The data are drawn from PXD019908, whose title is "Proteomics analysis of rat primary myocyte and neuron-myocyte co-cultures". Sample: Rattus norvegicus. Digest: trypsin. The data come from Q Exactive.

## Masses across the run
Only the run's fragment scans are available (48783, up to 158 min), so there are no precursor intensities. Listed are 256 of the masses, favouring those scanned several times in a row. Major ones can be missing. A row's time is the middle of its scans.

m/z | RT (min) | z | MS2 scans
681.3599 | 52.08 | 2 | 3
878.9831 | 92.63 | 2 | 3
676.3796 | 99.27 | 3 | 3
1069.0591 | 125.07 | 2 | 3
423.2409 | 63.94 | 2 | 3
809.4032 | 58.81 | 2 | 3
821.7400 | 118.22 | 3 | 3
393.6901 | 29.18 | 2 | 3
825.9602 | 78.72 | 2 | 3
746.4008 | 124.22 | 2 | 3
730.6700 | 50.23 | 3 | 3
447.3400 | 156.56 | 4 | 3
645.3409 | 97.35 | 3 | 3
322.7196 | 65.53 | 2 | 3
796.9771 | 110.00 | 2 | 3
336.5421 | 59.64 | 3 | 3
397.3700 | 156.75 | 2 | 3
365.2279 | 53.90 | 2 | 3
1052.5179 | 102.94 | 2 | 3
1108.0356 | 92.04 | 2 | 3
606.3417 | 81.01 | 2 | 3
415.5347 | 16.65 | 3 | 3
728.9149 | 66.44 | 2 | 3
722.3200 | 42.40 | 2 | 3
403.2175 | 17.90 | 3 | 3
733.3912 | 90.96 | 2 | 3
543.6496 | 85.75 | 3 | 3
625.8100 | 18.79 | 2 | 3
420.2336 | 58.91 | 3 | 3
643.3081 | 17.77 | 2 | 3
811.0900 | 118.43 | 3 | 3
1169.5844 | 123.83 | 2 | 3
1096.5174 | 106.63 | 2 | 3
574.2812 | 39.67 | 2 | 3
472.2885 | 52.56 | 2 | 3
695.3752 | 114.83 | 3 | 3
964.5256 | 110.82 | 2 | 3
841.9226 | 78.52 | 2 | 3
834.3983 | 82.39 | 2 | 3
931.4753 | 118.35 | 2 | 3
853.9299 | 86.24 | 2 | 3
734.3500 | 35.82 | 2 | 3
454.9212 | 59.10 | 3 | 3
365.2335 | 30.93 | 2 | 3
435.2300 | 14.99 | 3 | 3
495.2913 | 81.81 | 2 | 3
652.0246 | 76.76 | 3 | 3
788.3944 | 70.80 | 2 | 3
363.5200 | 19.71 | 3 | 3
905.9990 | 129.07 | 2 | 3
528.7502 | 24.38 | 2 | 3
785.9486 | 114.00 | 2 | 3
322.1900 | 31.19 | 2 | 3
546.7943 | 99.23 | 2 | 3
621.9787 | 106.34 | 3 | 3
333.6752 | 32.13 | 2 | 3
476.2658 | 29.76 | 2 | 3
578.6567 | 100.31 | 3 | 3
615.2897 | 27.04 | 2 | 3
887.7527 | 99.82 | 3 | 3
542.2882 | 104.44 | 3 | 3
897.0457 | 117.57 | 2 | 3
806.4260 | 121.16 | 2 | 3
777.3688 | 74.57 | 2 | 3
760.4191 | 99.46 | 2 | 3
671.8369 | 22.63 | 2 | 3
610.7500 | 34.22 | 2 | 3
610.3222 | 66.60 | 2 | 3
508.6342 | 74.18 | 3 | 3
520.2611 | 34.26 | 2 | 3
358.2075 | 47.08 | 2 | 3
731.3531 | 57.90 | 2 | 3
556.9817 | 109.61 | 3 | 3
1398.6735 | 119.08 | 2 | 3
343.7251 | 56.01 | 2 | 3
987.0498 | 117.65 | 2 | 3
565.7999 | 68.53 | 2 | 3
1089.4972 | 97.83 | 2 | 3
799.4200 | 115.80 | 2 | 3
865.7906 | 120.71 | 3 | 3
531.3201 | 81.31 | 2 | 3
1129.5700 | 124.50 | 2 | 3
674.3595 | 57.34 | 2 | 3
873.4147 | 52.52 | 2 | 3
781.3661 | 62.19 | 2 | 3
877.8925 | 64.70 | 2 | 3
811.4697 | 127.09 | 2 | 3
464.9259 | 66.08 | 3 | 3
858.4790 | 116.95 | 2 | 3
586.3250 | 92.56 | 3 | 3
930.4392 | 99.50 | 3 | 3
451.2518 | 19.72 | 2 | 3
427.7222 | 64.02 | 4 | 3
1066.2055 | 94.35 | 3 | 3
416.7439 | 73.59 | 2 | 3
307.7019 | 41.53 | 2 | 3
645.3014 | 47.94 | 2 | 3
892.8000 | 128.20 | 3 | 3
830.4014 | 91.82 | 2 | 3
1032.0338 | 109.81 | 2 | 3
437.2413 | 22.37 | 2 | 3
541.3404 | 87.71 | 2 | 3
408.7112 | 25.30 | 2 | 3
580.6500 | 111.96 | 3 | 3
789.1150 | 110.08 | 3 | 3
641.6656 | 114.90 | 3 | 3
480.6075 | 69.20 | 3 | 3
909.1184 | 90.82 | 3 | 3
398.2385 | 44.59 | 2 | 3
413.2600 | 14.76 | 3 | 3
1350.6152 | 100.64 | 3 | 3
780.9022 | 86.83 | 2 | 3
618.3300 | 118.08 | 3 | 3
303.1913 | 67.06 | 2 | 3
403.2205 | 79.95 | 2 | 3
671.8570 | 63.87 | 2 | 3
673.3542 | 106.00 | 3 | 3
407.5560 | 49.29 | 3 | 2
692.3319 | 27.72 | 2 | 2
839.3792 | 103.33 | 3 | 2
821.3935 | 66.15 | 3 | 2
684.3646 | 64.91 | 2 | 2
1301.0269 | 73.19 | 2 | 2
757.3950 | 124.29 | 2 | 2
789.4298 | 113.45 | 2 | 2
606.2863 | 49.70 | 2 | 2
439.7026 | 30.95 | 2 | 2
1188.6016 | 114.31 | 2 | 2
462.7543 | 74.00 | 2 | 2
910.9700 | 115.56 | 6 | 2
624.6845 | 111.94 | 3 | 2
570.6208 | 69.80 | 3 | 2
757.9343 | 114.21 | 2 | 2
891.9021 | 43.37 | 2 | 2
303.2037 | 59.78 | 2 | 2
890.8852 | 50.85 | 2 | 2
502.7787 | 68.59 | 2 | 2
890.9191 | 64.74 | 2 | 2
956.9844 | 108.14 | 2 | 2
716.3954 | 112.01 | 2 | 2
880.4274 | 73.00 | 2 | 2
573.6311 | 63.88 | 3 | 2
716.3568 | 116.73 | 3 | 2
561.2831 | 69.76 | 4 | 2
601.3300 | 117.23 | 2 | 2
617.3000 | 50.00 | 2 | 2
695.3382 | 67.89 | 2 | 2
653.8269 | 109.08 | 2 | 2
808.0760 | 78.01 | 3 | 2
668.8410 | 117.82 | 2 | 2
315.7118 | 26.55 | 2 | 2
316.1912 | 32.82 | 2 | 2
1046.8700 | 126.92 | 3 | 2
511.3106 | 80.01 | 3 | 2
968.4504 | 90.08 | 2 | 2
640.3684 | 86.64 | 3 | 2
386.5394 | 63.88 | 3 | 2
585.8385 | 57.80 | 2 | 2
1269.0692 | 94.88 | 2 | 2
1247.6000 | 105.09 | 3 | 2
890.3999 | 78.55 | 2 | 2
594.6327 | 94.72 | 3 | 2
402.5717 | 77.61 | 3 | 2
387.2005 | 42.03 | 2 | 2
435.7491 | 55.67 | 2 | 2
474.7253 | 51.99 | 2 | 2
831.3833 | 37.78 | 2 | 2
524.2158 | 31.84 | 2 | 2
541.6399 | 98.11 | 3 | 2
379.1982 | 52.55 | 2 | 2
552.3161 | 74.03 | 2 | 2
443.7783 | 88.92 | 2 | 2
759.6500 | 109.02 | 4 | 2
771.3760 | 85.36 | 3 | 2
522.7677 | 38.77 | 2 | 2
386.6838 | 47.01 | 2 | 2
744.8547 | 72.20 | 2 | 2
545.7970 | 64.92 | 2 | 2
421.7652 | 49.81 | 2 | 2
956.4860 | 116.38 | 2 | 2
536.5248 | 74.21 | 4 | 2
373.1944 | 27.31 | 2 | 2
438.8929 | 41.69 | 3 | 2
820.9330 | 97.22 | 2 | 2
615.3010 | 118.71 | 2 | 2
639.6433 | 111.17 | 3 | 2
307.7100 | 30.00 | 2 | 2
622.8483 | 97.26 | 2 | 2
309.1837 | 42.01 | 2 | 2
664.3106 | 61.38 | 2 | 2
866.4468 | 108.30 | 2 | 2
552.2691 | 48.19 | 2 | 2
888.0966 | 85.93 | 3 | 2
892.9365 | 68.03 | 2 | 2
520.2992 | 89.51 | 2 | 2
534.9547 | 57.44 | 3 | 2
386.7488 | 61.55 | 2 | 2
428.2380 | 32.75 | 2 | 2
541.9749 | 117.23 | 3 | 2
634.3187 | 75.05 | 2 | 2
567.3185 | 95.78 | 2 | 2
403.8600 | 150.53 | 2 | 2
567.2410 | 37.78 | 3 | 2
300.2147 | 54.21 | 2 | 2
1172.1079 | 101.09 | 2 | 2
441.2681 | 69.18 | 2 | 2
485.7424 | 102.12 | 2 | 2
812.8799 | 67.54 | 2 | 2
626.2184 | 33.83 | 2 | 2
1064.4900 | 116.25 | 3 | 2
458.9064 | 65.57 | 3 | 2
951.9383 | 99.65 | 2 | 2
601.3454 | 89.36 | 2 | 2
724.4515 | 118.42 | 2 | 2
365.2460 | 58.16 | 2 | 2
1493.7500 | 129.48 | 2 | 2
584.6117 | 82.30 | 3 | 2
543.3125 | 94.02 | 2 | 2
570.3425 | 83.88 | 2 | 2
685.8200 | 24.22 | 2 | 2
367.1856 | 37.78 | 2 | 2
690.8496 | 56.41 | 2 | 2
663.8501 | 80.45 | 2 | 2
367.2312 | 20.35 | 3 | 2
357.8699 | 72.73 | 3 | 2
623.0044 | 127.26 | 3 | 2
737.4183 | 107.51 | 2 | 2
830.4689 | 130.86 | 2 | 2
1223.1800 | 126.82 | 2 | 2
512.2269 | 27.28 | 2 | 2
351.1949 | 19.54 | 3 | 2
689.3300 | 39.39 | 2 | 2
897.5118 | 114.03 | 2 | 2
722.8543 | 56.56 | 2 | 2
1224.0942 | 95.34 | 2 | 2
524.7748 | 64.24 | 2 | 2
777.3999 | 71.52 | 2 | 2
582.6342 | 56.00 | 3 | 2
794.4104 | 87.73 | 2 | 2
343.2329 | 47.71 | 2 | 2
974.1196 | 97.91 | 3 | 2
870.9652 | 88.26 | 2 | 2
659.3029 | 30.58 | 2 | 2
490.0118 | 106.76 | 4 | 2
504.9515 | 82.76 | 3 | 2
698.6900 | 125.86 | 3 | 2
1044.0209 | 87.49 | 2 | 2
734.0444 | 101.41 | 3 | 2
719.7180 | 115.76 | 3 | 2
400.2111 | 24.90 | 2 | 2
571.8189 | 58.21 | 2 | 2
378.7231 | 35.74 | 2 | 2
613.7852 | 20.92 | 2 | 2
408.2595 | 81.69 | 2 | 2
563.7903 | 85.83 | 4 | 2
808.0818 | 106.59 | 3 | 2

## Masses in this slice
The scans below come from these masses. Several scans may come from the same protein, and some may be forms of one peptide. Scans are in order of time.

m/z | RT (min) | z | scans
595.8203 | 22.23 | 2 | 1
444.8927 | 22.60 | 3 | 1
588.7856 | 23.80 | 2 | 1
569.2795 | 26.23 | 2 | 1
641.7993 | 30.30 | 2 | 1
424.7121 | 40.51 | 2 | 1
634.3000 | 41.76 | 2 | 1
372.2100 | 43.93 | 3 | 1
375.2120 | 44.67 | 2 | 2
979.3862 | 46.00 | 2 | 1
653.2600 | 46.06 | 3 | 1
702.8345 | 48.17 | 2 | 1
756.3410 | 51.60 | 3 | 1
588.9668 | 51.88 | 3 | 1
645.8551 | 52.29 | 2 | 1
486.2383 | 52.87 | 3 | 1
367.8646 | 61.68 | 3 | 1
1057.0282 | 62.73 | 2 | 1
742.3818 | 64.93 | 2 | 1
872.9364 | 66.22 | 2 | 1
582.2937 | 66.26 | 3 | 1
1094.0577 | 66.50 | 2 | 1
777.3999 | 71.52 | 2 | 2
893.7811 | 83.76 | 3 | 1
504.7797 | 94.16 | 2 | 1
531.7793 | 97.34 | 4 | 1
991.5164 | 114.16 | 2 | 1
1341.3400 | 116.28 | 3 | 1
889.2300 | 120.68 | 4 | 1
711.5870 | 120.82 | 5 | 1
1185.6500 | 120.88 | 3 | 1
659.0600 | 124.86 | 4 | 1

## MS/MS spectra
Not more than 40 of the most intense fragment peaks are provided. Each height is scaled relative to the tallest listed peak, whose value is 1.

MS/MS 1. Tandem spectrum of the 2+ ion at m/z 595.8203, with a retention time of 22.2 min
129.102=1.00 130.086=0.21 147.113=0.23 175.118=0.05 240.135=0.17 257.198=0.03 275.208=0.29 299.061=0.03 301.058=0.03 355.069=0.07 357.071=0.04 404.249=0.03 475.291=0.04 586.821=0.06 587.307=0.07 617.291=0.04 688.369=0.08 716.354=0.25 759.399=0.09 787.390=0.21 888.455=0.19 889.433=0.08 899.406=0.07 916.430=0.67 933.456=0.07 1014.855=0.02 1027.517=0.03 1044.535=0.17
Peak annotations:
  129.102 y1-H2O
  130.086 y1-NH3
  147.113 y1
  257.198 y2-H2O
  275.208 y2
  404.249 y3
  475.291 y4
  586.821 parent-H2O(2+)
  587.307 b5
  716.354 b6
  759.399 a7
  787.390 b7
  899.406 b8-NH3
  916.430 b8
  1027.517 b9-NH3
  1044.535 b9
Proposed sequence: RLETSEAEKK, 99%

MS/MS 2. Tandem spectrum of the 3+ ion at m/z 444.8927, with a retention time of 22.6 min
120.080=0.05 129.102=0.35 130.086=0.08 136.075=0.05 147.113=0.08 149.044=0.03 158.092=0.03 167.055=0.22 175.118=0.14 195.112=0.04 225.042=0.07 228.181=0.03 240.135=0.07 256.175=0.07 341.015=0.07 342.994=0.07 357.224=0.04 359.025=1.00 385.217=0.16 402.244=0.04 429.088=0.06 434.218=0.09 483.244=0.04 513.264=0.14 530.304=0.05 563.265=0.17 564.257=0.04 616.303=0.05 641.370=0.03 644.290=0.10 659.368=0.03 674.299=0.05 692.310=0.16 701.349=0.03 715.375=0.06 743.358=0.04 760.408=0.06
Peak annotations:
  120.080 b2-NH3(2+)
  158.092 y1-NH3
  175.118 y1
  228.181 a2
  256.175 b2
  357.224 a3
  385.217 b3
  434.218 y3
  641.370 b5
Proposed sequence: RVEQKEEC[Carbamidomethyl]VR, 99%

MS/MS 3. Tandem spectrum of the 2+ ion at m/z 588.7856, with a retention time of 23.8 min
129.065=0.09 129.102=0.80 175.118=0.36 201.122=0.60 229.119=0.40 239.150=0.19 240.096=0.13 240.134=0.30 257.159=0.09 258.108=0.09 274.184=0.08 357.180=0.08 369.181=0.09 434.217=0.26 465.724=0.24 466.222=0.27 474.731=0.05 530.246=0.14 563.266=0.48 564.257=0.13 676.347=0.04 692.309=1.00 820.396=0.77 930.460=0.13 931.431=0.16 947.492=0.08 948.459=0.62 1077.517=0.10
Relative to scan 2, the neutral mass is about 156.10 Da lighter. The peaks in common include that scan's y1 and y3. Moved by the same mass: scan 2's b3 to 229.119 (b2 here).
Peak annotations:
  175.118 y1
  201.122 a2
  229.119 b2
  240.096 int. EQ-H2O
  257.159 y2-NH3
  258.108 int. EQ
  274.184 y2
  357.180 b3
  434.217 y3
  465.724 y7-H2O(2+)
  466.222 y7-NH3(2+)
  474.731 y7(2+)
  530.246 y8-H2O(2+)
  563.266 y4
  692.309 y5
  820.396 y6
  930.460 y7-H2O
  931.431 y7-NH3
  948.459 y7
  1077.517 y8
Proposed sequence: VEQKEEC[Carbamidomethyl]VR, 99%

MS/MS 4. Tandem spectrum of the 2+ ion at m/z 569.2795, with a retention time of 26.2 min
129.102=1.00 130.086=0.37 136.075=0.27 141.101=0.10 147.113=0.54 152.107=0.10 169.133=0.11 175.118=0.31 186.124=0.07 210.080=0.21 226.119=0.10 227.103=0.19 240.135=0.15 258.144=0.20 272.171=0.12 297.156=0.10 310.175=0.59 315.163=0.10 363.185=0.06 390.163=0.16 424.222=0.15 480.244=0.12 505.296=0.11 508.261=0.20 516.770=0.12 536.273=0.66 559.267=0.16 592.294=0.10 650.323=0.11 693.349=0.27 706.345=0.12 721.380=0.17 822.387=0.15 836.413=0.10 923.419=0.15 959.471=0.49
Peak annotations:
  129.102 y1-H2O
  130.086 y1-NH3
  147.113 y1
  186.124 a3
  240.135 int. GVT-H2O
  258.144 int. GVT
  297.156 b4-H2O
  315.163 b4
  363.185 y3
  592.294 y5
  693.349 y6
  822.387 y7
  923.419 y8
Proposed sequence: GGVTETTQTDK isolated at M+1, 99%

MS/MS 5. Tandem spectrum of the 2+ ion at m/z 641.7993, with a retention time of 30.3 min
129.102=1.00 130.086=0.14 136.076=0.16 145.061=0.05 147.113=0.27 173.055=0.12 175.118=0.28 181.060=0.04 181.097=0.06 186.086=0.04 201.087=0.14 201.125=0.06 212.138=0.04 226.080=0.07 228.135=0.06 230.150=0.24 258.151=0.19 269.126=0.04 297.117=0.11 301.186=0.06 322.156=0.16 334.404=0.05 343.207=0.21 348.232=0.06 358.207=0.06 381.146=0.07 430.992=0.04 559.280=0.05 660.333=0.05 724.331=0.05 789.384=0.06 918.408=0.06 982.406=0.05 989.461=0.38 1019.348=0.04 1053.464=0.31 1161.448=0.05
Peak annotations:
  175.118 y1
  212.138 b2-H2O
  230.150 b2
  301.186 b3
  322.156 y2
  559.280 b5
  660.333 y6-CH4SO
  724.331 y6
  982.406 y8
  1053.464 y9
Proposed sequence: TKAEESLSDM[Oxidation]R, 99%

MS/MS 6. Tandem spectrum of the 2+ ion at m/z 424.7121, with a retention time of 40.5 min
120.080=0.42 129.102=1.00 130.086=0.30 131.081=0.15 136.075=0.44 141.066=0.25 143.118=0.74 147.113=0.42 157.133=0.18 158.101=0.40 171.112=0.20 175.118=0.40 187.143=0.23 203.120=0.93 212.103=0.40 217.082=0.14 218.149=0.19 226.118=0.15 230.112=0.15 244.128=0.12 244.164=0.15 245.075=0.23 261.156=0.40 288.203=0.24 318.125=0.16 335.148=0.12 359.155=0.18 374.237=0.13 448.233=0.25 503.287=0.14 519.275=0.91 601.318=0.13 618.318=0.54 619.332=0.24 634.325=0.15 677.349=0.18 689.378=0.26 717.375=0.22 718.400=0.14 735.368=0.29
Peak annotations:
  129.102 y1-H2O
  130.086 y1-NH3
  147.113 y1
  203.120 a2
  244.128 y2-NH3
  261.156 y2
  374.237 y3
  503.287 y4
  618.318 y5
  717.375 y6
Proposed sequence: MVDELNK, 99%
Likely interfering peptide: GTAVAIC[Carbamidomethyl]R/2 at m/z 424.22, with y1 175.118, b3 230.112, y2 335.148, y3 448.233, y4 519.275, y6 689.378

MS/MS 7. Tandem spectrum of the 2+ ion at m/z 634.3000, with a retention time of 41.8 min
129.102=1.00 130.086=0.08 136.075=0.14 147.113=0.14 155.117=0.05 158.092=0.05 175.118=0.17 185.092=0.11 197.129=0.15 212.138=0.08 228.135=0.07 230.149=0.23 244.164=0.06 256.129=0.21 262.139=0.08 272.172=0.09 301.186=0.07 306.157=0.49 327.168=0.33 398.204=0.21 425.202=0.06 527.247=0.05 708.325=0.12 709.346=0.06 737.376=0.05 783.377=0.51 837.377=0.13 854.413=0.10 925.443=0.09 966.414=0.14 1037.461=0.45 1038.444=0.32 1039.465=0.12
Peak annotations:
  158.092 y1-NH3
  175.118 y1
  212.138 b2-H2O
  230.149 b2
  301.186 b3
  306.157 y2
  708.325 y6
  837.377 y7
  966.414 y8
  1037.461 y9
Proposed sequence: TKAEESLSDMR isolated at M+1, 99%

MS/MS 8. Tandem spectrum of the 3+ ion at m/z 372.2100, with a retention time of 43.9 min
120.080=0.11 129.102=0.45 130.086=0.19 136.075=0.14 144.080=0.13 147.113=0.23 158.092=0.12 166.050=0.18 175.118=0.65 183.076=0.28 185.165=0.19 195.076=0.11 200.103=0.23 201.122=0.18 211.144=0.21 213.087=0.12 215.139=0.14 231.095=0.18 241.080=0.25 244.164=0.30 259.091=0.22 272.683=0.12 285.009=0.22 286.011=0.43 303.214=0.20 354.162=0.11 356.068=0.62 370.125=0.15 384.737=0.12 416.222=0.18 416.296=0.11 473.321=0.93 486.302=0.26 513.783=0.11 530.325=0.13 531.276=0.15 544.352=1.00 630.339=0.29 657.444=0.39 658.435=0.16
Peak annotations:
  158.092 y1-NH3
  175.118 y1
  183.076 b2-NH3
  200.103 b2
  241.080 int. EE-H2O
  259.091 int. EE
  272.683 y5(2+)
  303.214 y2
  384.737 y7-H2O(2+)
  416.296 y3
  473.321 y4
  513.783 y9-NH3(2+)
  544.352 y5
  657.444 y6
Proposed sequence: AQEELAGLKR, 99%

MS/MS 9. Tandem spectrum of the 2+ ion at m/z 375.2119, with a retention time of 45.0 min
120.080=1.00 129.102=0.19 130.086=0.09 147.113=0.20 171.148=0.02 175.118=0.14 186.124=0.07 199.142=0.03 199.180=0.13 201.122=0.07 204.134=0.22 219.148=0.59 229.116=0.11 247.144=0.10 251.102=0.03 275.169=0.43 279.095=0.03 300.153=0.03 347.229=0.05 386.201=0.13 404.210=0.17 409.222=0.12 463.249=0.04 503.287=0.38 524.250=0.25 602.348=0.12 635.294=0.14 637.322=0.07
Peak annotations:
  120.080 immonium F
  129.102 y1-H2O
  130.086 y1-NH3
  147.113 y1
  171.148 int. VV-CO
  186.124 y2-H2O
  199.142 int. VV
  201.122 int. VE-CO
  204.134 y2
  219.148 a2
  229.116 int. VE
  247.144 b2
  275.169 y3
  300.153 int. VEA
  386.201 y4-H2O
  404.210 y4
  503.287 y5
  602.348 y6
Proposed sequence: FVVEAGK, 99%

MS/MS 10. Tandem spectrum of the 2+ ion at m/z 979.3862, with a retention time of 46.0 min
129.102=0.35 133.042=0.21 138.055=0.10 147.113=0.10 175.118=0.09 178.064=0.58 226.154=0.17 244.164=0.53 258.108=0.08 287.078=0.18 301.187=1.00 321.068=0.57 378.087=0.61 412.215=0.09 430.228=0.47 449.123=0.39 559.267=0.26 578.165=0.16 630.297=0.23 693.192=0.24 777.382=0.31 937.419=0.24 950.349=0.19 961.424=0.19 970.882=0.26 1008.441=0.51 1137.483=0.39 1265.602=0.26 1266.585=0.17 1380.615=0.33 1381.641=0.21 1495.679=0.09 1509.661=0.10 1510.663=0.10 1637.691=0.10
Peak annotations:
  129.102 y1-H2O
  133.042 a1
  147.113 y1
  226.154 y2-H2O
  244.164 y2
  258.108 int. AAD
  301.187 y3
  321.068 b2
  412.215 y4-H2O
  430.228 y4
  559.267 y5
  578.165 b5
  630.297 y6
  693.192 b6
  777.382 y7
  937.419 y8
  950.349 b8
  970.882 parent-NH3(2+)
  1008.441 y9
  1137.483 y10
  1265.602 y11
  1380.615 y12
  1637.691 y15
Proposed sequence: C[Carbamidomethyl]C[Carbamidomethyl]AADDKEAC[Carbamidomethyl]FAEEGPK, 75%

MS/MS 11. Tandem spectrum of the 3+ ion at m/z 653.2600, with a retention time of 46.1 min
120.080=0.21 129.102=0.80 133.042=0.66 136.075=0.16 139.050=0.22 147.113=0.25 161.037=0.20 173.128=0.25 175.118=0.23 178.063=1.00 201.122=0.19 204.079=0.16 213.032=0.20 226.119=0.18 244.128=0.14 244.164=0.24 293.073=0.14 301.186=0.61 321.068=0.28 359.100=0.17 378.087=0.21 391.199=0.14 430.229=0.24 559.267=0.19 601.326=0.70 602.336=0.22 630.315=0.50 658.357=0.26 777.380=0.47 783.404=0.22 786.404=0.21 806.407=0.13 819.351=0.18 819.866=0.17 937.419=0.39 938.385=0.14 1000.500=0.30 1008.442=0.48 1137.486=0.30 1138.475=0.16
Peak annotations:
  120.080 immonium F
  129.102 y1-H2O
  133.042 a1
  147.113 y1
  244.128 int. DK
  244.164 y2
  293.073 a2
  301.186 y3
  321.068 b2
  430.229 y4
  559.267 y5
  630.315 y6
  777.380 y7
  819.351 y15(2+)
  937.419 y8
  1008.442 y9
  1137.486 y10
Proposed sequence: C[Carbamidomethyl]C[Carbamidomethyl]AADDKEAC[Carbamidomethyl]FAEEGPK, 75%

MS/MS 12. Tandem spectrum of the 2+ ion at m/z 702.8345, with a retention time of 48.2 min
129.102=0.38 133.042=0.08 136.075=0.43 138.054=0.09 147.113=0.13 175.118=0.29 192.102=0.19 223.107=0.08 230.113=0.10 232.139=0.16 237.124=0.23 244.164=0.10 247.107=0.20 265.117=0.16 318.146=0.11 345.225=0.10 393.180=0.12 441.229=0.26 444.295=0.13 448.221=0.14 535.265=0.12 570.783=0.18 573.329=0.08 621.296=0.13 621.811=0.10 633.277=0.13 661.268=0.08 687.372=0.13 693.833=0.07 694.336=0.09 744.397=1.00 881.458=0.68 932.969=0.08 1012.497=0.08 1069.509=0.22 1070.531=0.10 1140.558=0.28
Peak annotations:
  136.075 immonium Y
  175.118 y1
  230.113 int. TAG
  232.139 y2
  237.124 a2
  247.107 b2-H2O
  265.117 b2
  318.146 b3-H2O
  345.225 y3
  393.180 b4
  441.229 y8(2+)
  444.295 y4
  535.265 y10(2+)
  570.783 y11(2+)
  573.329 y5
  621.296 y12(2+)
  633.277 a6
  661.268 b6
  687.372 y6
  693.833 parent-H2O(2+)
  694.336 parent-NH3(2+)
  744.397 y7
  881.458 y8
  1012.497 y9
  1069.509 y10
  1140.558 y11
Proposed sequence: YTAGMHGNEVLGR, 99%

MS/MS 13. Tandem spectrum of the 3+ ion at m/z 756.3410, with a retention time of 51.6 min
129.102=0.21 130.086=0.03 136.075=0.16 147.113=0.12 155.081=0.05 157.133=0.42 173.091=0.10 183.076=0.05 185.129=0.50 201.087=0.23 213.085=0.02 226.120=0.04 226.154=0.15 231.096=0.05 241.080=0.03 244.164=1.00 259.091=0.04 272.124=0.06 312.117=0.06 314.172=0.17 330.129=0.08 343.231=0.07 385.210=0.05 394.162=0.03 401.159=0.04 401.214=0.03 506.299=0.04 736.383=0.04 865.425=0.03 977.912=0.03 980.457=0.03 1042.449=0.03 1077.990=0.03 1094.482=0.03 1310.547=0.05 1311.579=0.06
Peak annotations:
  129.102 y1-H2O
  130.086 y1-NH3
  136.075 immonium Y
  147.113 y1
  157.133 a2
  173.091 int. AE-CO
  183.076 int. AE-H2O
  185.129 b2
  201.087 int. AE
  213.085 int. ET-H2O
  226.154 y2-H2O
  231.096 int. ET
  241.080 int. EE-H2O
  244.164 y2
  259.091 int. EE
  272.124 int. AEA
  312.117 int. EAE-H2O
  314.172 b3
  330.129 int. EAE
  343.231 y3
  385.210 b4
  394.162 int. TEY
  506.299 y4
  736.383 y6
  865.425 y7
  980.457 y8
  1094.482 y9
Proposed sequence: LAEAEEADKSENDETEYVPK, 99%

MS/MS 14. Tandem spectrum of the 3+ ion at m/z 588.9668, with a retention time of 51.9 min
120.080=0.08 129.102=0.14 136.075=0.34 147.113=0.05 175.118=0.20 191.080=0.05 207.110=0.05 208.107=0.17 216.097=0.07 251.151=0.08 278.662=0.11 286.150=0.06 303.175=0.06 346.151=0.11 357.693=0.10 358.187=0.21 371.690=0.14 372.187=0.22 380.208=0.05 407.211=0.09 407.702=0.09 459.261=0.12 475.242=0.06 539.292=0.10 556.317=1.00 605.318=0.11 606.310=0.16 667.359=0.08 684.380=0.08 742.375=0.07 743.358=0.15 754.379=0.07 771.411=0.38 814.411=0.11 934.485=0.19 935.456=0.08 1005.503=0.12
Peak annotations:
  120.080 immonium F
  136.075 immonium Y
  175.118 y1
  208.107 b2-H2O
  216.097 int. SQ
  251.151 int. HL
  278.662 y5(2+)
  286.150 y2-NH3
  303.175 y2
  346.151 b3-NH3
  371.690 b6-H2O(2+)
  372.187 b6-NH3(2+)
  407.211 b7-H2O(2+)
  407.702 b7-NH3(2+)
  459.261 y4
  539.292 y5-NH3
  556.317 y5
  605.318 b5-H2O
  606.310 b5-NH3
  667.359 y6-NH3
  684.380 y6
  742.375 b6-H2O
  743.358 b6-NH3
  754.379 y7-NH3
  771.411 y7
  814.411 b7-NH3
  934.485 y8
  1005.503 y9
Proposed sequence: QPHLFHAYSQPGVQR, 99%

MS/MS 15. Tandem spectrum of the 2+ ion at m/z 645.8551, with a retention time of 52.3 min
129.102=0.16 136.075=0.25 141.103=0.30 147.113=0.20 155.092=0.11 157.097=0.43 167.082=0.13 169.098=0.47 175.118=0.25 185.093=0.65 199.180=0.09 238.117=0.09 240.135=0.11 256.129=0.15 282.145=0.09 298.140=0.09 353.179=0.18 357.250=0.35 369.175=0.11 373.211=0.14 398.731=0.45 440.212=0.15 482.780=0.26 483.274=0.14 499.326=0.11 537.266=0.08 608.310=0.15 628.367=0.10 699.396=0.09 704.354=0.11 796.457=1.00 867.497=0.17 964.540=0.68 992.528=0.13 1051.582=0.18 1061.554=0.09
Peak annotations:
  129.102 y1-H2O
  141.103 int. AP-CO
  147.113 y1
  157.097 int. PS-CO
  167.082 int. PS-H2O
  169.098 int. AP
  185.093 int. PS
  238.117 int. APS-H2O
  240.135 b3
  256.129 int. APS
  282.145 int. PSP
  298.140 int. PAE
  357.250 y3
  369.175 int. APAE
  398.731 y8(2+)
  440.212 int. PAEAA
  482.780 y10(2+)
  499.326 y5
  537.266 int. PAPAEA
  628.367 y6
  699.396 y7
  796.457 y8
  867.497 y9
  964.540 y10
  1051.582 y11
Proposed sequence: AAPSPAPAEAAPLK, 99%

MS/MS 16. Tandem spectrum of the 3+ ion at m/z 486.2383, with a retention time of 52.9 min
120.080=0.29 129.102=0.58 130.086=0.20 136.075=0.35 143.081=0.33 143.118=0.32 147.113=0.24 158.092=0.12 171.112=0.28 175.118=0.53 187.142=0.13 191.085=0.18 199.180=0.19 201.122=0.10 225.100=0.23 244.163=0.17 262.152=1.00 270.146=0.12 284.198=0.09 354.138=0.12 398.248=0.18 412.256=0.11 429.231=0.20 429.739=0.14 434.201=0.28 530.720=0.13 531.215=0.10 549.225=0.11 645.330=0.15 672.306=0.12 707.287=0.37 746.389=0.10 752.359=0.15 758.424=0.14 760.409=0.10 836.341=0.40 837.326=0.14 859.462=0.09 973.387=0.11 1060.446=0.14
Peak annotations:
  143.118 a2
  158.092 y1-NH3
  171.112 b2
  175.118 y1
  201.122 int. LS
  225.100 int. SH
  262.152 y2
  284.198 b3
  434.201 y4
  530.720 y10(2+)
  531.215 y5-H2O
  549.225 y5
  672.306 y13(2+)
  707.287 y7
  836.341 y8
  973.387 y9
  1060.446 y10
Proposed sequence: LGLLSHESADGDSR, 99%

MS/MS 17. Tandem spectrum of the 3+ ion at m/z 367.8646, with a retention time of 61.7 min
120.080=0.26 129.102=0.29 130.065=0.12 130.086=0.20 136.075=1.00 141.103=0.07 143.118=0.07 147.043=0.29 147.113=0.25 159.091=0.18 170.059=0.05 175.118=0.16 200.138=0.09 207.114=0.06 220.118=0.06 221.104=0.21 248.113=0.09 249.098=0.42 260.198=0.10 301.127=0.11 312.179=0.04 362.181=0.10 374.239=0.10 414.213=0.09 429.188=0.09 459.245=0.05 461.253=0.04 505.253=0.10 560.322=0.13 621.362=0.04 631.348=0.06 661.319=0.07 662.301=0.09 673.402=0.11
Peak annotations:
  129.102 y1-H2O
  130.086 y1-NH3
  136.075 immonium Y
  147.113 y1
  159.091 immonium W
  260.198 y2
  301.127 int. WN
  374.239 y3
  414.213 int. LWN
  429.188 b3
  461.253 y7-NH3(2+)
  560.322 y4
  673.402 y5
Proposed sequence: YQHLWNIK, 99%

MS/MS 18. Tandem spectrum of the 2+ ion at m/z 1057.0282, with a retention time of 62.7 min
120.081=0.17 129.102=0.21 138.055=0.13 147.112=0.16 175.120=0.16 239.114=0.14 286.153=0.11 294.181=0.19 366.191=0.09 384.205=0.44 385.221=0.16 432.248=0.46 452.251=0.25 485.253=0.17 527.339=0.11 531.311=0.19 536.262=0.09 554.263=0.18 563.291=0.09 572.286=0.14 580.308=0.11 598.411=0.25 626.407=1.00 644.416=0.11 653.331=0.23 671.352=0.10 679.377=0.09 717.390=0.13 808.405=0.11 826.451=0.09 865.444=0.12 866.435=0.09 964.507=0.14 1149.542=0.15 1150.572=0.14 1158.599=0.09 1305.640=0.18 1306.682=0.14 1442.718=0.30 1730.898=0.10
Peak annotations:
  120.081 immonium F
  129.102 y1-H2O
  147.112 y1
  239.114 int. HT
  294.181 y2
  366.191 b3-H2O
  384.205 b3
  452.251 y4
  485.253 b4
  554.263 b5-H2O
  563.291 y5-NH3
  572.286 b5
  580.308 y5
  653.331 y12(2+)
  671.352 b6
  679.377 y6
  808.405 b7
  826.451 y7
  865.444 b8
  964.507 b9
  1158.599 b11
  1305.640 y12
  1442.718 y13
Proposed sequence: FVHTSVHGVGHEFVQSAFK, 99%

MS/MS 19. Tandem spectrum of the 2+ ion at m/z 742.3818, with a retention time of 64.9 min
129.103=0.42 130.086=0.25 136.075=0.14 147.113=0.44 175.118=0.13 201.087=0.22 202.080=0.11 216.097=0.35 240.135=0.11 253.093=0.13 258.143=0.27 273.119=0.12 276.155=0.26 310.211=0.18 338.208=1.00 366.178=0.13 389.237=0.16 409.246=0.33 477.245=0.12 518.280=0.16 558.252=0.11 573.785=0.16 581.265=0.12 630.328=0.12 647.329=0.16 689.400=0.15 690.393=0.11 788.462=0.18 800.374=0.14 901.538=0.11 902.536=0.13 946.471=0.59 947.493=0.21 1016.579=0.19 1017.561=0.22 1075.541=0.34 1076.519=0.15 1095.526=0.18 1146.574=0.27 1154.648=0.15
Peak annotations:
  129.103 y1-H2O
  130.086 y1-NH3
  147.113 y1
  201.087 int. AE
  258.143 y2-H2O
  276.155 y2
  310.211 a3
  338.208 b3
  389.237 y3
  409.246 b4
  518.280 y4
  573.785 y10(2+)
  630.328 y11(2+)
  647.329 y5
  946.471 y8
  1075.541 y9
  1095.526 b10
  1146.574 y10
Proposed sequence: [Gln->pyro-Glu]-QLLAEGNKEELEK, 99%
Likely interfering peptide: SQIHDIVLVGGSTR/2 at m/z 741.41, with y1 175.118, b2 216.097, y5 477.245, b5 581.265, y8 788.462, y10 1016.579

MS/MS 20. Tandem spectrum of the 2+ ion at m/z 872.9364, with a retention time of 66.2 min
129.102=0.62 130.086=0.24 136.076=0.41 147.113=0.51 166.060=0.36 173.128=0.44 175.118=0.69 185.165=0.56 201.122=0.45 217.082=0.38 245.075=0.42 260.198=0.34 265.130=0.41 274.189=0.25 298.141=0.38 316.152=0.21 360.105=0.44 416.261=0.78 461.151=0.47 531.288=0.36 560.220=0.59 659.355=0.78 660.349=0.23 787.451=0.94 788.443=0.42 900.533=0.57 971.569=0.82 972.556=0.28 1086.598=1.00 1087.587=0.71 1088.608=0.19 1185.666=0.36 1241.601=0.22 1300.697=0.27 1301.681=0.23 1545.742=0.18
Peak annotations:
  173.128 a2
  175.118 y1
  201.122 b2
  217.082 int. TD
  298.141 b3-H2O
  316.152 b3
  360.105 int. DED
  416.261 y3
  461.151 int. TDED
  531.288 y4
  560.220 b5
  659.355 y5
  787.451 y6
  900.533 y7
  971.569 y8
  1086.598 y9
  1185.666 y10
  1300.697 y11
Proposed sequence: VTDEDVDALKQDLQR, 99%

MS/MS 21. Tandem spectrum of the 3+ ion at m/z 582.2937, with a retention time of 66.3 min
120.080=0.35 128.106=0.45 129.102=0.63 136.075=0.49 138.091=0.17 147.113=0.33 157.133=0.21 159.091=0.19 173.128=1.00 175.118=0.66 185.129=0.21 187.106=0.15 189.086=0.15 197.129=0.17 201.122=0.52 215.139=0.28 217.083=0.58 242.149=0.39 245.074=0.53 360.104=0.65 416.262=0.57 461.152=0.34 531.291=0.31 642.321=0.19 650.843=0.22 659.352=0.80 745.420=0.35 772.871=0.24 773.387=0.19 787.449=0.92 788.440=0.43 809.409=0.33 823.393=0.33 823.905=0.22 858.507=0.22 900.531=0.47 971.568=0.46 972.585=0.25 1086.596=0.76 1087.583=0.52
Same neutral mass as scan 20, in a different charge state and at about the same time. The peaks in common include that scan's y1, y3, y4, y5, y6, y7, y8 and y9.
Peak annotations:
  157.133 int. AL-CO
  173.128 a2
  175.118 y1
  185.129 int. AL
  189.086 int. TD-CO
  201.122 b2
  217.083 int. TD
  242.149 int. LQ
  360.104 int. DED
  416.262 y3
  461.152 int. TDED
  531.291 y4
  642.321 y5-NH3
  650.843 y11(2+)
  659.352 y5
  772.871 y13(2+)
  787.449 y6
  823.393 y14(2+)
  900.531 y7
  971.568 y8
  1086.596 y9
Proposed sequence: VTDEDVDALKQDLQR, 99%

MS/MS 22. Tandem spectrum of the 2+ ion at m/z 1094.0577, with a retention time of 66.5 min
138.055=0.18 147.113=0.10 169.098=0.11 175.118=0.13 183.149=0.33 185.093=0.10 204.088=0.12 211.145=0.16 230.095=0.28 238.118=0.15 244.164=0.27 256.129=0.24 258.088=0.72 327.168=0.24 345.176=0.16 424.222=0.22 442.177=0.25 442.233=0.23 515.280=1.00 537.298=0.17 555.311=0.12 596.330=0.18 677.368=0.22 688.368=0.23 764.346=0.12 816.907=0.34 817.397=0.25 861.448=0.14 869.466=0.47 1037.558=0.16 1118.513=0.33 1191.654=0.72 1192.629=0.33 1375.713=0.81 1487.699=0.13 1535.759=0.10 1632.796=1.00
Peak annotations:
  147.113 y1
  169.098 b2-H2O
  183.149 int. PI-CO
  185.093 int. PS
  211.145 int. PI
  230.095 int. PC[Carbamidomethyl]-CO
  244.164 y2
  256.129 b3-H2O
  258.088 int. PC[Carbamidomethyl]
  327.168 b4-H2O
  345.176 b4
  424.222 b5-H2O
  442.177 int. PC[Carbamidomethyl]PS
  442.233 b5
  515.280 y5
  537.298 b6-H2O
  555.311 b6
  596.330 y13(2+)
  688.368 y15(2+)
  816.907 y17(2+)
  869.466 y9
  1037.558 y11
  1191.654 y13
  1375.713 y15
  1535.759 y16
  1632.796 y17
Proposed sequence: VSSAPIPC[Carbamidomethyl]PSPGPAPSAVPSSPK, 99%

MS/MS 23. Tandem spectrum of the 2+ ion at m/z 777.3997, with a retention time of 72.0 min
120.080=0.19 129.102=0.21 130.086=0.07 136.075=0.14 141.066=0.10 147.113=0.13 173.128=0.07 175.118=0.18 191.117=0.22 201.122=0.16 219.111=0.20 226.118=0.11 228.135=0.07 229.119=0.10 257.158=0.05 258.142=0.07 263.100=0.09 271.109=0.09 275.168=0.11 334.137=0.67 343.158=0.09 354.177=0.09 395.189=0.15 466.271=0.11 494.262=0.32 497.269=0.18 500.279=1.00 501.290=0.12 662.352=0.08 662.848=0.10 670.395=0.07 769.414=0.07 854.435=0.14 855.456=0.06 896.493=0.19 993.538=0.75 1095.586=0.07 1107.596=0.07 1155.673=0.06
Peak annotations:
  120.080 immonium F
  129.102 y1-H2O
  130.086 y1-NH3
  147.113 y1
  191.117 a2
  201.122 int. DL-CO
  219.111 b2
  226.118 int. PQ
  228.135 int. LN
  229.119 int. DL
  257.158 y2-H2O
  258.142 y2-NH3
  263.100 int. FD
  275.168 y2
  334.137 b3
  343.158 int. DLN
  354.177 int. PQQ
  395.189 int. PPEA
  494.262 int. PPEAV
  497.269 y9(2+)
  500.279 y4
  670.395 y6
  896.493 y8
  993.538 y9
  1107.596 y10
Proposed sequence: AFDLNPPEAVPQQK, 99%

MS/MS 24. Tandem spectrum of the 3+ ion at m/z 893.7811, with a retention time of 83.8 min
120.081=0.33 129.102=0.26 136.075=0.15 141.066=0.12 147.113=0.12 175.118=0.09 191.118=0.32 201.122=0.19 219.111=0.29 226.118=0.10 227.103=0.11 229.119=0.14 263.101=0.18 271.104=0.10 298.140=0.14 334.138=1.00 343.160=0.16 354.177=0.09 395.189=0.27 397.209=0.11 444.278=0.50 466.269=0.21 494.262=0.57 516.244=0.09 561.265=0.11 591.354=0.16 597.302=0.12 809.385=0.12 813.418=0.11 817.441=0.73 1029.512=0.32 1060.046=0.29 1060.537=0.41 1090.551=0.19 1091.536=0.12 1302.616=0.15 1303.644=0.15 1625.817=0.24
Relative to scan 23, this peptide measures about 1125.54 Da heavier. Shared peaks include scan 23's b2, b3 and y1. Shifted by that mass, divided by the ion's charge: that scan's y4 to 1625.817 (y14 here), y9(2+) to 1060.046 (y19(2+) here).
Peak annotations:
  120.081 immonium F
  129.102 y1-H2O
  147.113 y1
  191.118 a2
  201.122 int. TV
  219.111 b2
  226.118 int. PQ
  227.103 int. PE
  229.119 int. DL
  263.101 int. FD
  298.140 int. PEA
  334.138 b3
  343.160 int. DLN
  354.177 int. PQQ
  395.189 int. PPEA
  397.209 int. PEAV
  444.278 y4
  494.262 int. PPEAV
  561.265 b5
  591.354 y5
  597.302 int. PQQKD
  813.418 y14(2+)
  817.441 y7
  1029.512 y9
  1060.046 y19(2+)
  1625.817 y14
Proposed sequence: AFDLNPPEAVPQQKDPDPEFPTVK, 90%

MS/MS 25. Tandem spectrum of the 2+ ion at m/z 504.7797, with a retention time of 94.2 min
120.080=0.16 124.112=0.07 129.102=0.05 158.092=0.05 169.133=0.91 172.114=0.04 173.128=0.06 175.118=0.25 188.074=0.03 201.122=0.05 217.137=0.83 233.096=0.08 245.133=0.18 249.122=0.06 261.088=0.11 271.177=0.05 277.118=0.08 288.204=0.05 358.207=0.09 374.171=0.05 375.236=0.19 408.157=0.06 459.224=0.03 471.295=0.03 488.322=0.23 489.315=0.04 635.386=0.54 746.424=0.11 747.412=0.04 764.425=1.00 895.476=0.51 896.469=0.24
Peak annotations:
  120.080 immonium F
  158.092 y1-NH3
  175.118 y1
  217.137 a2
  245.133 b2
  271.177 y2-NH3
  277.118 int. EF
  288.204 y2
  358.207 y3-NH3
  374.171 b3
  375.236 y3
  471.295 y4-NH3
  488.322 y4
  635.386 y5
  746.424 y6-H2O
  747.412 y6-NH3
  764.425 y6
  895.476 y7
Proposed sequence: IMEFLSLR, 99%

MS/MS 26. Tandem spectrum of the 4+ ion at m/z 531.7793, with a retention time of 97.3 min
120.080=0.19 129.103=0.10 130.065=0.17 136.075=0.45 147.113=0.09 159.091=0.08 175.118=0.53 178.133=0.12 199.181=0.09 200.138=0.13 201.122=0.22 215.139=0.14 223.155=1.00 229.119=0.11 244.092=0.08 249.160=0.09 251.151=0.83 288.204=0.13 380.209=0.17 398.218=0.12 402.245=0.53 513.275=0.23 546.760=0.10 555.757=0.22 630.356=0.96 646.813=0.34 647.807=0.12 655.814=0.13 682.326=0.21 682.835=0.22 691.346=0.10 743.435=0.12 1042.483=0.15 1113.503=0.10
Peak annotations:
  120.080 immonium F
  159.091 immonium W
  175.118 y1
  201.122 int. LS
  215.139 int. TL
  223.155 a2
  229.119 int. VE
  244.092 int. EN
  251.151 b2
  288.204 y2
  380.209 b3-H2O
  398.218 b3
  402.245 y3
  513.275 y4-H2O
  546.760 b10-H2O(2+)
  555.757 b10(2+)
  630.356 y5
  646.813 b12-H2O(2+)
  655.814 b12(2+)
  682.326 b13-H2O(2+)
  691.346 b13(2+)
  743.435 y6
Proposed sequence: HIFWGSGSHTLSALVENLR, 99%

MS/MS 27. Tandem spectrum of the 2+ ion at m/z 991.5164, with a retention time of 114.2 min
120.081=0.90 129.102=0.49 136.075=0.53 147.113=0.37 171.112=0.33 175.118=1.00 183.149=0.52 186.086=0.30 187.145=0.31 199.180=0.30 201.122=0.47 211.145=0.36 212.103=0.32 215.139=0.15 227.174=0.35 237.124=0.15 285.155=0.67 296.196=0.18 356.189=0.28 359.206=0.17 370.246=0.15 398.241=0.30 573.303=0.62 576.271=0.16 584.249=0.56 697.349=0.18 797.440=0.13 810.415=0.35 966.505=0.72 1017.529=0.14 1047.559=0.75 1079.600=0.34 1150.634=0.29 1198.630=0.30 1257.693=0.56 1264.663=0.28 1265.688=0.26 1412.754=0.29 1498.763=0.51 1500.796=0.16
Peak annotations:
  120.081 immonium F
  136.075 immonium Y
  171.112 b2
  175.118 y1
  186.086 int. AN
  199.180 int. LI-CO
  227.174 int. LI
  285.155 b3
  356.189 b4
  584.249 y4
  810.415 y6
  966.505 y8
  1079.600 y9
  1150.634 y10
  1264.663 y11
  1498.763 y13
Proposed sequence: VANAQSFNAIGVLIYMDR, 90%

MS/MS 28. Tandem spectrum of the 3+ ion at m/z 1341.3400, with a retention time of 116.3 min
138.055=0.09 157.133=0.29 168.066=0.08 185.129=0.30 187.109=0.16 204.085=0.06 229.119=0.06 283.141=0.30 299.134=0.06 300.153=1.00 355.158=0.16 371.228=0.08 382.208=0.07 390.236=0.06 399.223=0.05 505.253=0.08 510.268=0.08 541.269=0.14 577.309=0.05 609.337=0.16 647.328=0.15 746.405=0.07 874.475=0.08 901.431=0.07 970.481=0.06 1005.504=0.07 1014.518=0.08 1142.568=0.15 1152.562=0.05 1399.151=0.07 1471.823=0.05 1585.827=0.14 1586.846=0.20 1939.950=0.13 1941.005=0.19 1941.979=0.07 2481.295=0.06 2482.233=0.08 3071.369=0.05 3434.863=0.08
Peak annotations:
  157.133 a2
  185.129 b2
  187.109 y3-NH3(2+)
  229.119 int. ID
  283.141 int. PGQ
  299.134 int. PSN
  300.153 b3
  355.158 int. PEQ
  371.228 a4
  382.208 int. VPGQ
  390.236 y3
  399.223 b4
  505.253 y4
  510.268 int. PGQVQ
  609.337 int. PGQVQV
  647.328 y6
  746.405 y7
  874.475 y9
  970.481 y18(2+)
  1005.504 y10
  1585.827 y15
  1939.950 y18
Proposed sequence: AIDVPGQVQVYELQPSNLEPEQPLQEIMGAVAADKDK isolated at M+2, 35%; AIDVPGQVQVYELQPSN[Deamidated]LEPEQPLQEIMGAVAADKDK isolated at M+1, 30%; AIDVPGQVQ[Deamidated]VYELQPSNLEPEQPLQEIMGAVAADKDK isolated at M+1, 10%; AIDVPGQ[Deamidated]VQVYELQPSNLEPEQPLQEIMGAVAADKDK isolated at M+1, 5%
A deamidated peptide is hard to tell from a heavier isotope of the unmodified one.

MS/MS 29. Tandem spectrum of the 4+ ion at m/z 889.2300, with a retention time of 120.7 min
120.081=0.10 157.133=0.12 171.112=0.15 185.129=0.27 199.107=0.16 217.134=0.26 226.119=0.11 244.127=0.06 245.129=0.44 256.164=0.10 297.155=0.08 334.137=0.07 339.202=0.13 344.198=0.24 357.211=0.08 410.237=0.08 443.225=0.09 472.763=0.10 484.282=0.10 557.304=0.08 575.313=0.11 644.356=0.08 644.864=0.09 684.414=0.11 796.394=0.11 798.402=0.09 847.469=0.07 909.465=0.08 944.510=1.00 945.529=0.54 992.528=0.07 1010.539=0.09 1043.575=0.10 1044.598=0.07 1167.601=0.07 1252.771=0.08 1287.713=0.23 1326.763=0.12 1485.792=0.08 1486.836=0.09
Peak annotations:
  120.081 immonium F
  157.133 a2
  171.112 int. TP-CO
  185.129 b2
  199.107 int. TP
  217.134 int. PF-CO
  226.119 int. AAT-H2O
  244.127 int. AAT
  245.129 int. PF
  256.164 b3
  339.202 b4-H2O
  357.211 b4
  410.237 b5-H2O
  443.225 int. PTPF
  472.763 y8(2+)
  484.282 y4
  557.304 b6-H2O
  575.313 b6
  644.356 y11(2+)
  644.864 y11(2+) 13C
  684.414 y6
  847.469 y7
  944.510 y8
  1043.575 y9
  1287.713 y11
  1485.792 y13
Proposed sequence: LAATAFISQGVPVHLFSDITPTPFVPYTVSHLK, 90%

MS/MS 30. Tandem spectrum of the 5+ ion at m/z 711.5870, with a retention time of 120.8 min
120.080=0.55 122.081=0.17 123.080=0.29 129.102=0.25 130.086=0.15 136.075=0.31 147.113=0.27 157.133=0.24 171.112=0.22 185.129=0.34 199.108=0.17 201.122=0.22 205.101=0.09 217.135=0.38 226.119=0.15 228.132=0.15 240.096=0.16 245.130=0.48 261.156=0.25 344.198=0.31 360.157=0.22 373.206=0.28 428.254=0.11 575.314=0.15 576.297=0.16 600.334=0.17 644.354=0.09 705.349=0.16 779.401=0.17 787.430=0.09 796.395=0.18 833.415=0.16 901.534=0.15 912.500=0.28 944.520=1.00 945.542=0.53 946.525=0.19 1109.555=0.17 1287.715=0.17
The same neutral mass as scan 29, in a different charge state and at about the same time. Recurring here: scan 29's b2, b6, y8, y11 and y11(2+).
Peak annotations:
  120.080 immonium F
  129.102 y1-H2O
  130.086 y1-NH3
  136.075 immonium Y
  147.113 y1
  157.133 a2
  185.129 b2
  344.198 int. PFV
  428.254 b5
  575.314 b6
  644.354 y11(2+)
  944.520 y8
  1287.715 y11
Proposed sequence: LAATAFISQGVPVHLFSDITPTPFVPYTVSHLK, 60%

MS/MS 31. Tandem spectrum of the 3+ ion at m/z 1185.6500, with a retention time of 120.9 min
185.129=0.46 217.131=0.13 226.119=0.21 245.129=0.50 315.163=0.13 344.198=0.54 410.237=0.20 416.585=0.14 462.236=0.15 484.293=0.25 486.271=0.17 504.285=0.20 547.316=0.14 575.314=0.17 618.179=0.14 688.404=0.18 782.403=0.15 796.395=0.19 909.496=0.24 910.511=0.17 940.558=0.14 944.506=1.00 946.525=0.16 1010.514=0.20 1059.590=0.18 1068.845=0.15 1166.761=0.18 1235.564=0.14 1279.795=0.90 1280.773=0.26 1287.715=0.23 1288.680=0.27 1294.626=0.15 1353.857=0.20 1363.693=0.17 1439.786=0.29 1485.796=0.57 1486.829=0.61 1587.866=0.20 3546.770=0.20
Peak annotations:
  185.129 b2
  344.198 int. PFV
  410.237 b5-H2O
  484.293 y4
  575.314 b6
  688.404 b7
  944.506 y8
  1059.590 b11
  1287.715 y11
  1288.680 y23-H2O(2+)
  1485.796 y13
Proposed sequence: LAATAFISQGVPVHLFSDITPTPFVPYTVSHLK isolated at M+1, 90%

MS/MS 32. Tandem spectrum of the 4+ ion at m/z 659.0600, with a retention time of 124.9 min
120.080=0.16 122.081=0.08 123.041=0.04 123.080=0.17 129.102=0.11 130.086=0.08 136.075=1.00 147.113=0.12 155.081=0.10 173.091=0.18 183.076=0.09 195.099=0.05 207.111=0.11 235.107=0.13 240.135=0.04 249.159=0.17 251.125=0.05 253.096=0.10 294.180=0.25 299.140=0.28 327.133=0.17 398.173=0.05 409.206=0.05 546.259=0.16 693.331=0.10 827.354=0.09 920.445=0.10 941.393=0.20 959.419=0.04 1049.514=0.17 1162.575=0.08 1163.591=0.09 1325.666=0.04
Peak annotations:
  120.080 immonium F
  129.102 y1-H2O
  130.086 y1-NH3
  136.075 immonium Y
  147.113 y1
  173.091 a2
  183.076 b2-H2O
  207.111 int. AY-CO
  235.107 int. AY
  294.180 y2
  327.133 b4-H2O
  409.206 y3
  546.259 y4
  693.331 y5
  827.354 b8-H2O
  920.445 y7
  941.393 b9-H2O
  959.419 b9
  1049.514 y8
  1162.575 y9
  1325.666 y10
Proposed sequence: EAGSQKDENLAYYIENLFHDFK isolated at M+2, 80%; EAGSQKDEN[Deamidated]LAYYIENLFHDFK isolated at M+1, 5%
A deamidated peptide is hard to tell from a heavier isotope of the unmodified one.

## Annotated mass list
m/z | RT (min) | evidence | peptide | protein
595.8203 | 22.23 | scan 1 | RLETSEAEKK | Rai14
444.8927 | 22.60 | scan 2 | RVEQKEEC[Carbamidomethyl]VR | Tfrc
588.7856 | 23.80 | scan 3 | VEQKEEC[Carbamidomethyl]VR | Tfrc
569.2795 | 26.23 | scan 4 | GGVTETTQTDK isolated at M+1 | Bag3
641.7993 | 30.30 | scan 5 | TKAEESLSDM[Oxidation]R | Rai14
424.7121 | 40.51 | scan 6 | MVDELNK | Rai14
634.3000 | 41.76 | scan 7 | TKAEESLSDMR isolated at M+1 | Rai14
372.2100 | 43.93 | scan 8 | AQEELAGLKR | Rai14
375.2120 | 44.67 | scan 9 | FVVEAGK | Hsd11b1
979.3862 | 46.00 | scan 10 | C[Carbamidomethyl]C[Carbamidomethyl]AADDKEAC[Carbamidomethyl]FAEEGPK (uncertain) | -
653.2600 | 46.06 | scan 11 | C[Carbamidomethyl]C[Carbamidomethyl]AADDKEAC[Carbamidomethyl]FAEEGPK (uncertain) | -
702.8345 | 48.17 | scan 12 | YTAGMHGNEVLGR | Aebp1
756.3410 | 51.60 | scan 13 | LAEAEEADKSENDETEYVPK | Tfrc
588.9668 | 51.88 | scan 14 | QPHLFHAYSQPGVQR | Bag3
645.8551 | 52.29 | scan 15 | AAPSPAPAEAAPLK | Bag3
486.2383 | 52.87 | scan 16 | LGLLSHESADGDSR | Rai14
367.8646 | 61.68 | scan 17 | YQHLWNIK | Gstk1
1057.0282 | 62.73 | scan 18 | FVHTSVHGVGHEFVQSAFK | Pgm2
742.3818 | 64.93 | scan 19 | [Gln->pyro-Glu]-QLLAEGNKEELEK | Pgm2
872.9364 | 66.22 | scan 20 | VTDEDVDALKQDLQR | Rai14
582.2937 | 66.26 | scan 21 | VTDEDVDALKQDLQR | Rai14
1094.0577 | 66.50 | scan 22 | VSSAPIPC[Carbamidomethyl]PSPGPAPSAVPSSPK | Bag3
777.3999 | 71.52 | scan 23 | AFDLNPPEAVPQQK | Pgm2
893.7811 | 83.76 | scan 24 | AFDLNPPEAVPQQKDPDPEFPTVK | Pgm2
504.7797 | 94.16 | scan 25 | IMEFLSLR | Hsd11b1
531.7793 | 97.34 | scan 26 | HIFWGSGSHTLSALVENLR | Tfrc
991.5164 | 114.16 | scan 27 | VANAQSFNAIGVLIYMDR | Tfrc
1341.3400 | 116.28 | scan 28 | AIDVPGQVQVYELQPSNLEPEQPLQEIMGAVAADKDK isolated at M+2 (only a guess) | Bag3, if the peptide is right
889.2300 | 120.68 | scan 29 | LAATAFISQGVPVHLFSDITPTPFVPYTVSHLK | Pgm2
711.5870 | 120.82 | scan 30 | LAATAFISQGVPVHLFSDITPTPFVPYTVSHLK (uncertain) | Pgm2, if the peptide is right
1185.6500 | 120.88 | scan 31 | LAATAFISQGVPVHLFSDITPTPFVPYTVSHLK isolated at M+1 | Pgm2
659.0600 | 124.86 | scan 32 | EAGSQKDENLAYYIENLFHDFK isolated at M+2 (uncertain) | Tfrc

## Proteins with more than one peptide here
- Scans 1, 5, 6, 7, 8, 16, 20 and 21: 6 peptides of Ankycorbin (Rai14, Q5U312). These scans cover residues 443-452, 507-520, 526-540, 636-642, 691-701 and 857-866 of its 978 residues.
- Scans 2, 3, 13, 26, 27 and 32: 6 peptides of Transferrin receptor protein 1 (Tfrc, Q99376). These scans cover residues 91-120, 158-179, 269-286 and 700-718 of its 761 residues.
- Scans 4, 14, 15 and 22: 4 peptides of BAG family molecular chaperone regulator 3 (Bag3, Q156J1). These scans cover residues 109-123, 142-152, 368-390 and 398-411 of its 574 residues. Scan 28 may belong here too.
- Scans 9 and 25: 2 peptides of 11-beta-hydroxysteroid dehydrogenase 1 (Hsd11b1, P16232). These scans cover residues 98-104 and 271-278 of its 288 residues.
- Scans 18, 19, 23, 24, 29 and 31: 5 peptides of Phosphoglucomutase 2 (Pgm2, F7FLB2). These scans cover residues 68-80, 154-186 and 281-323 of its 643 residues. Scan 30 may belong here too.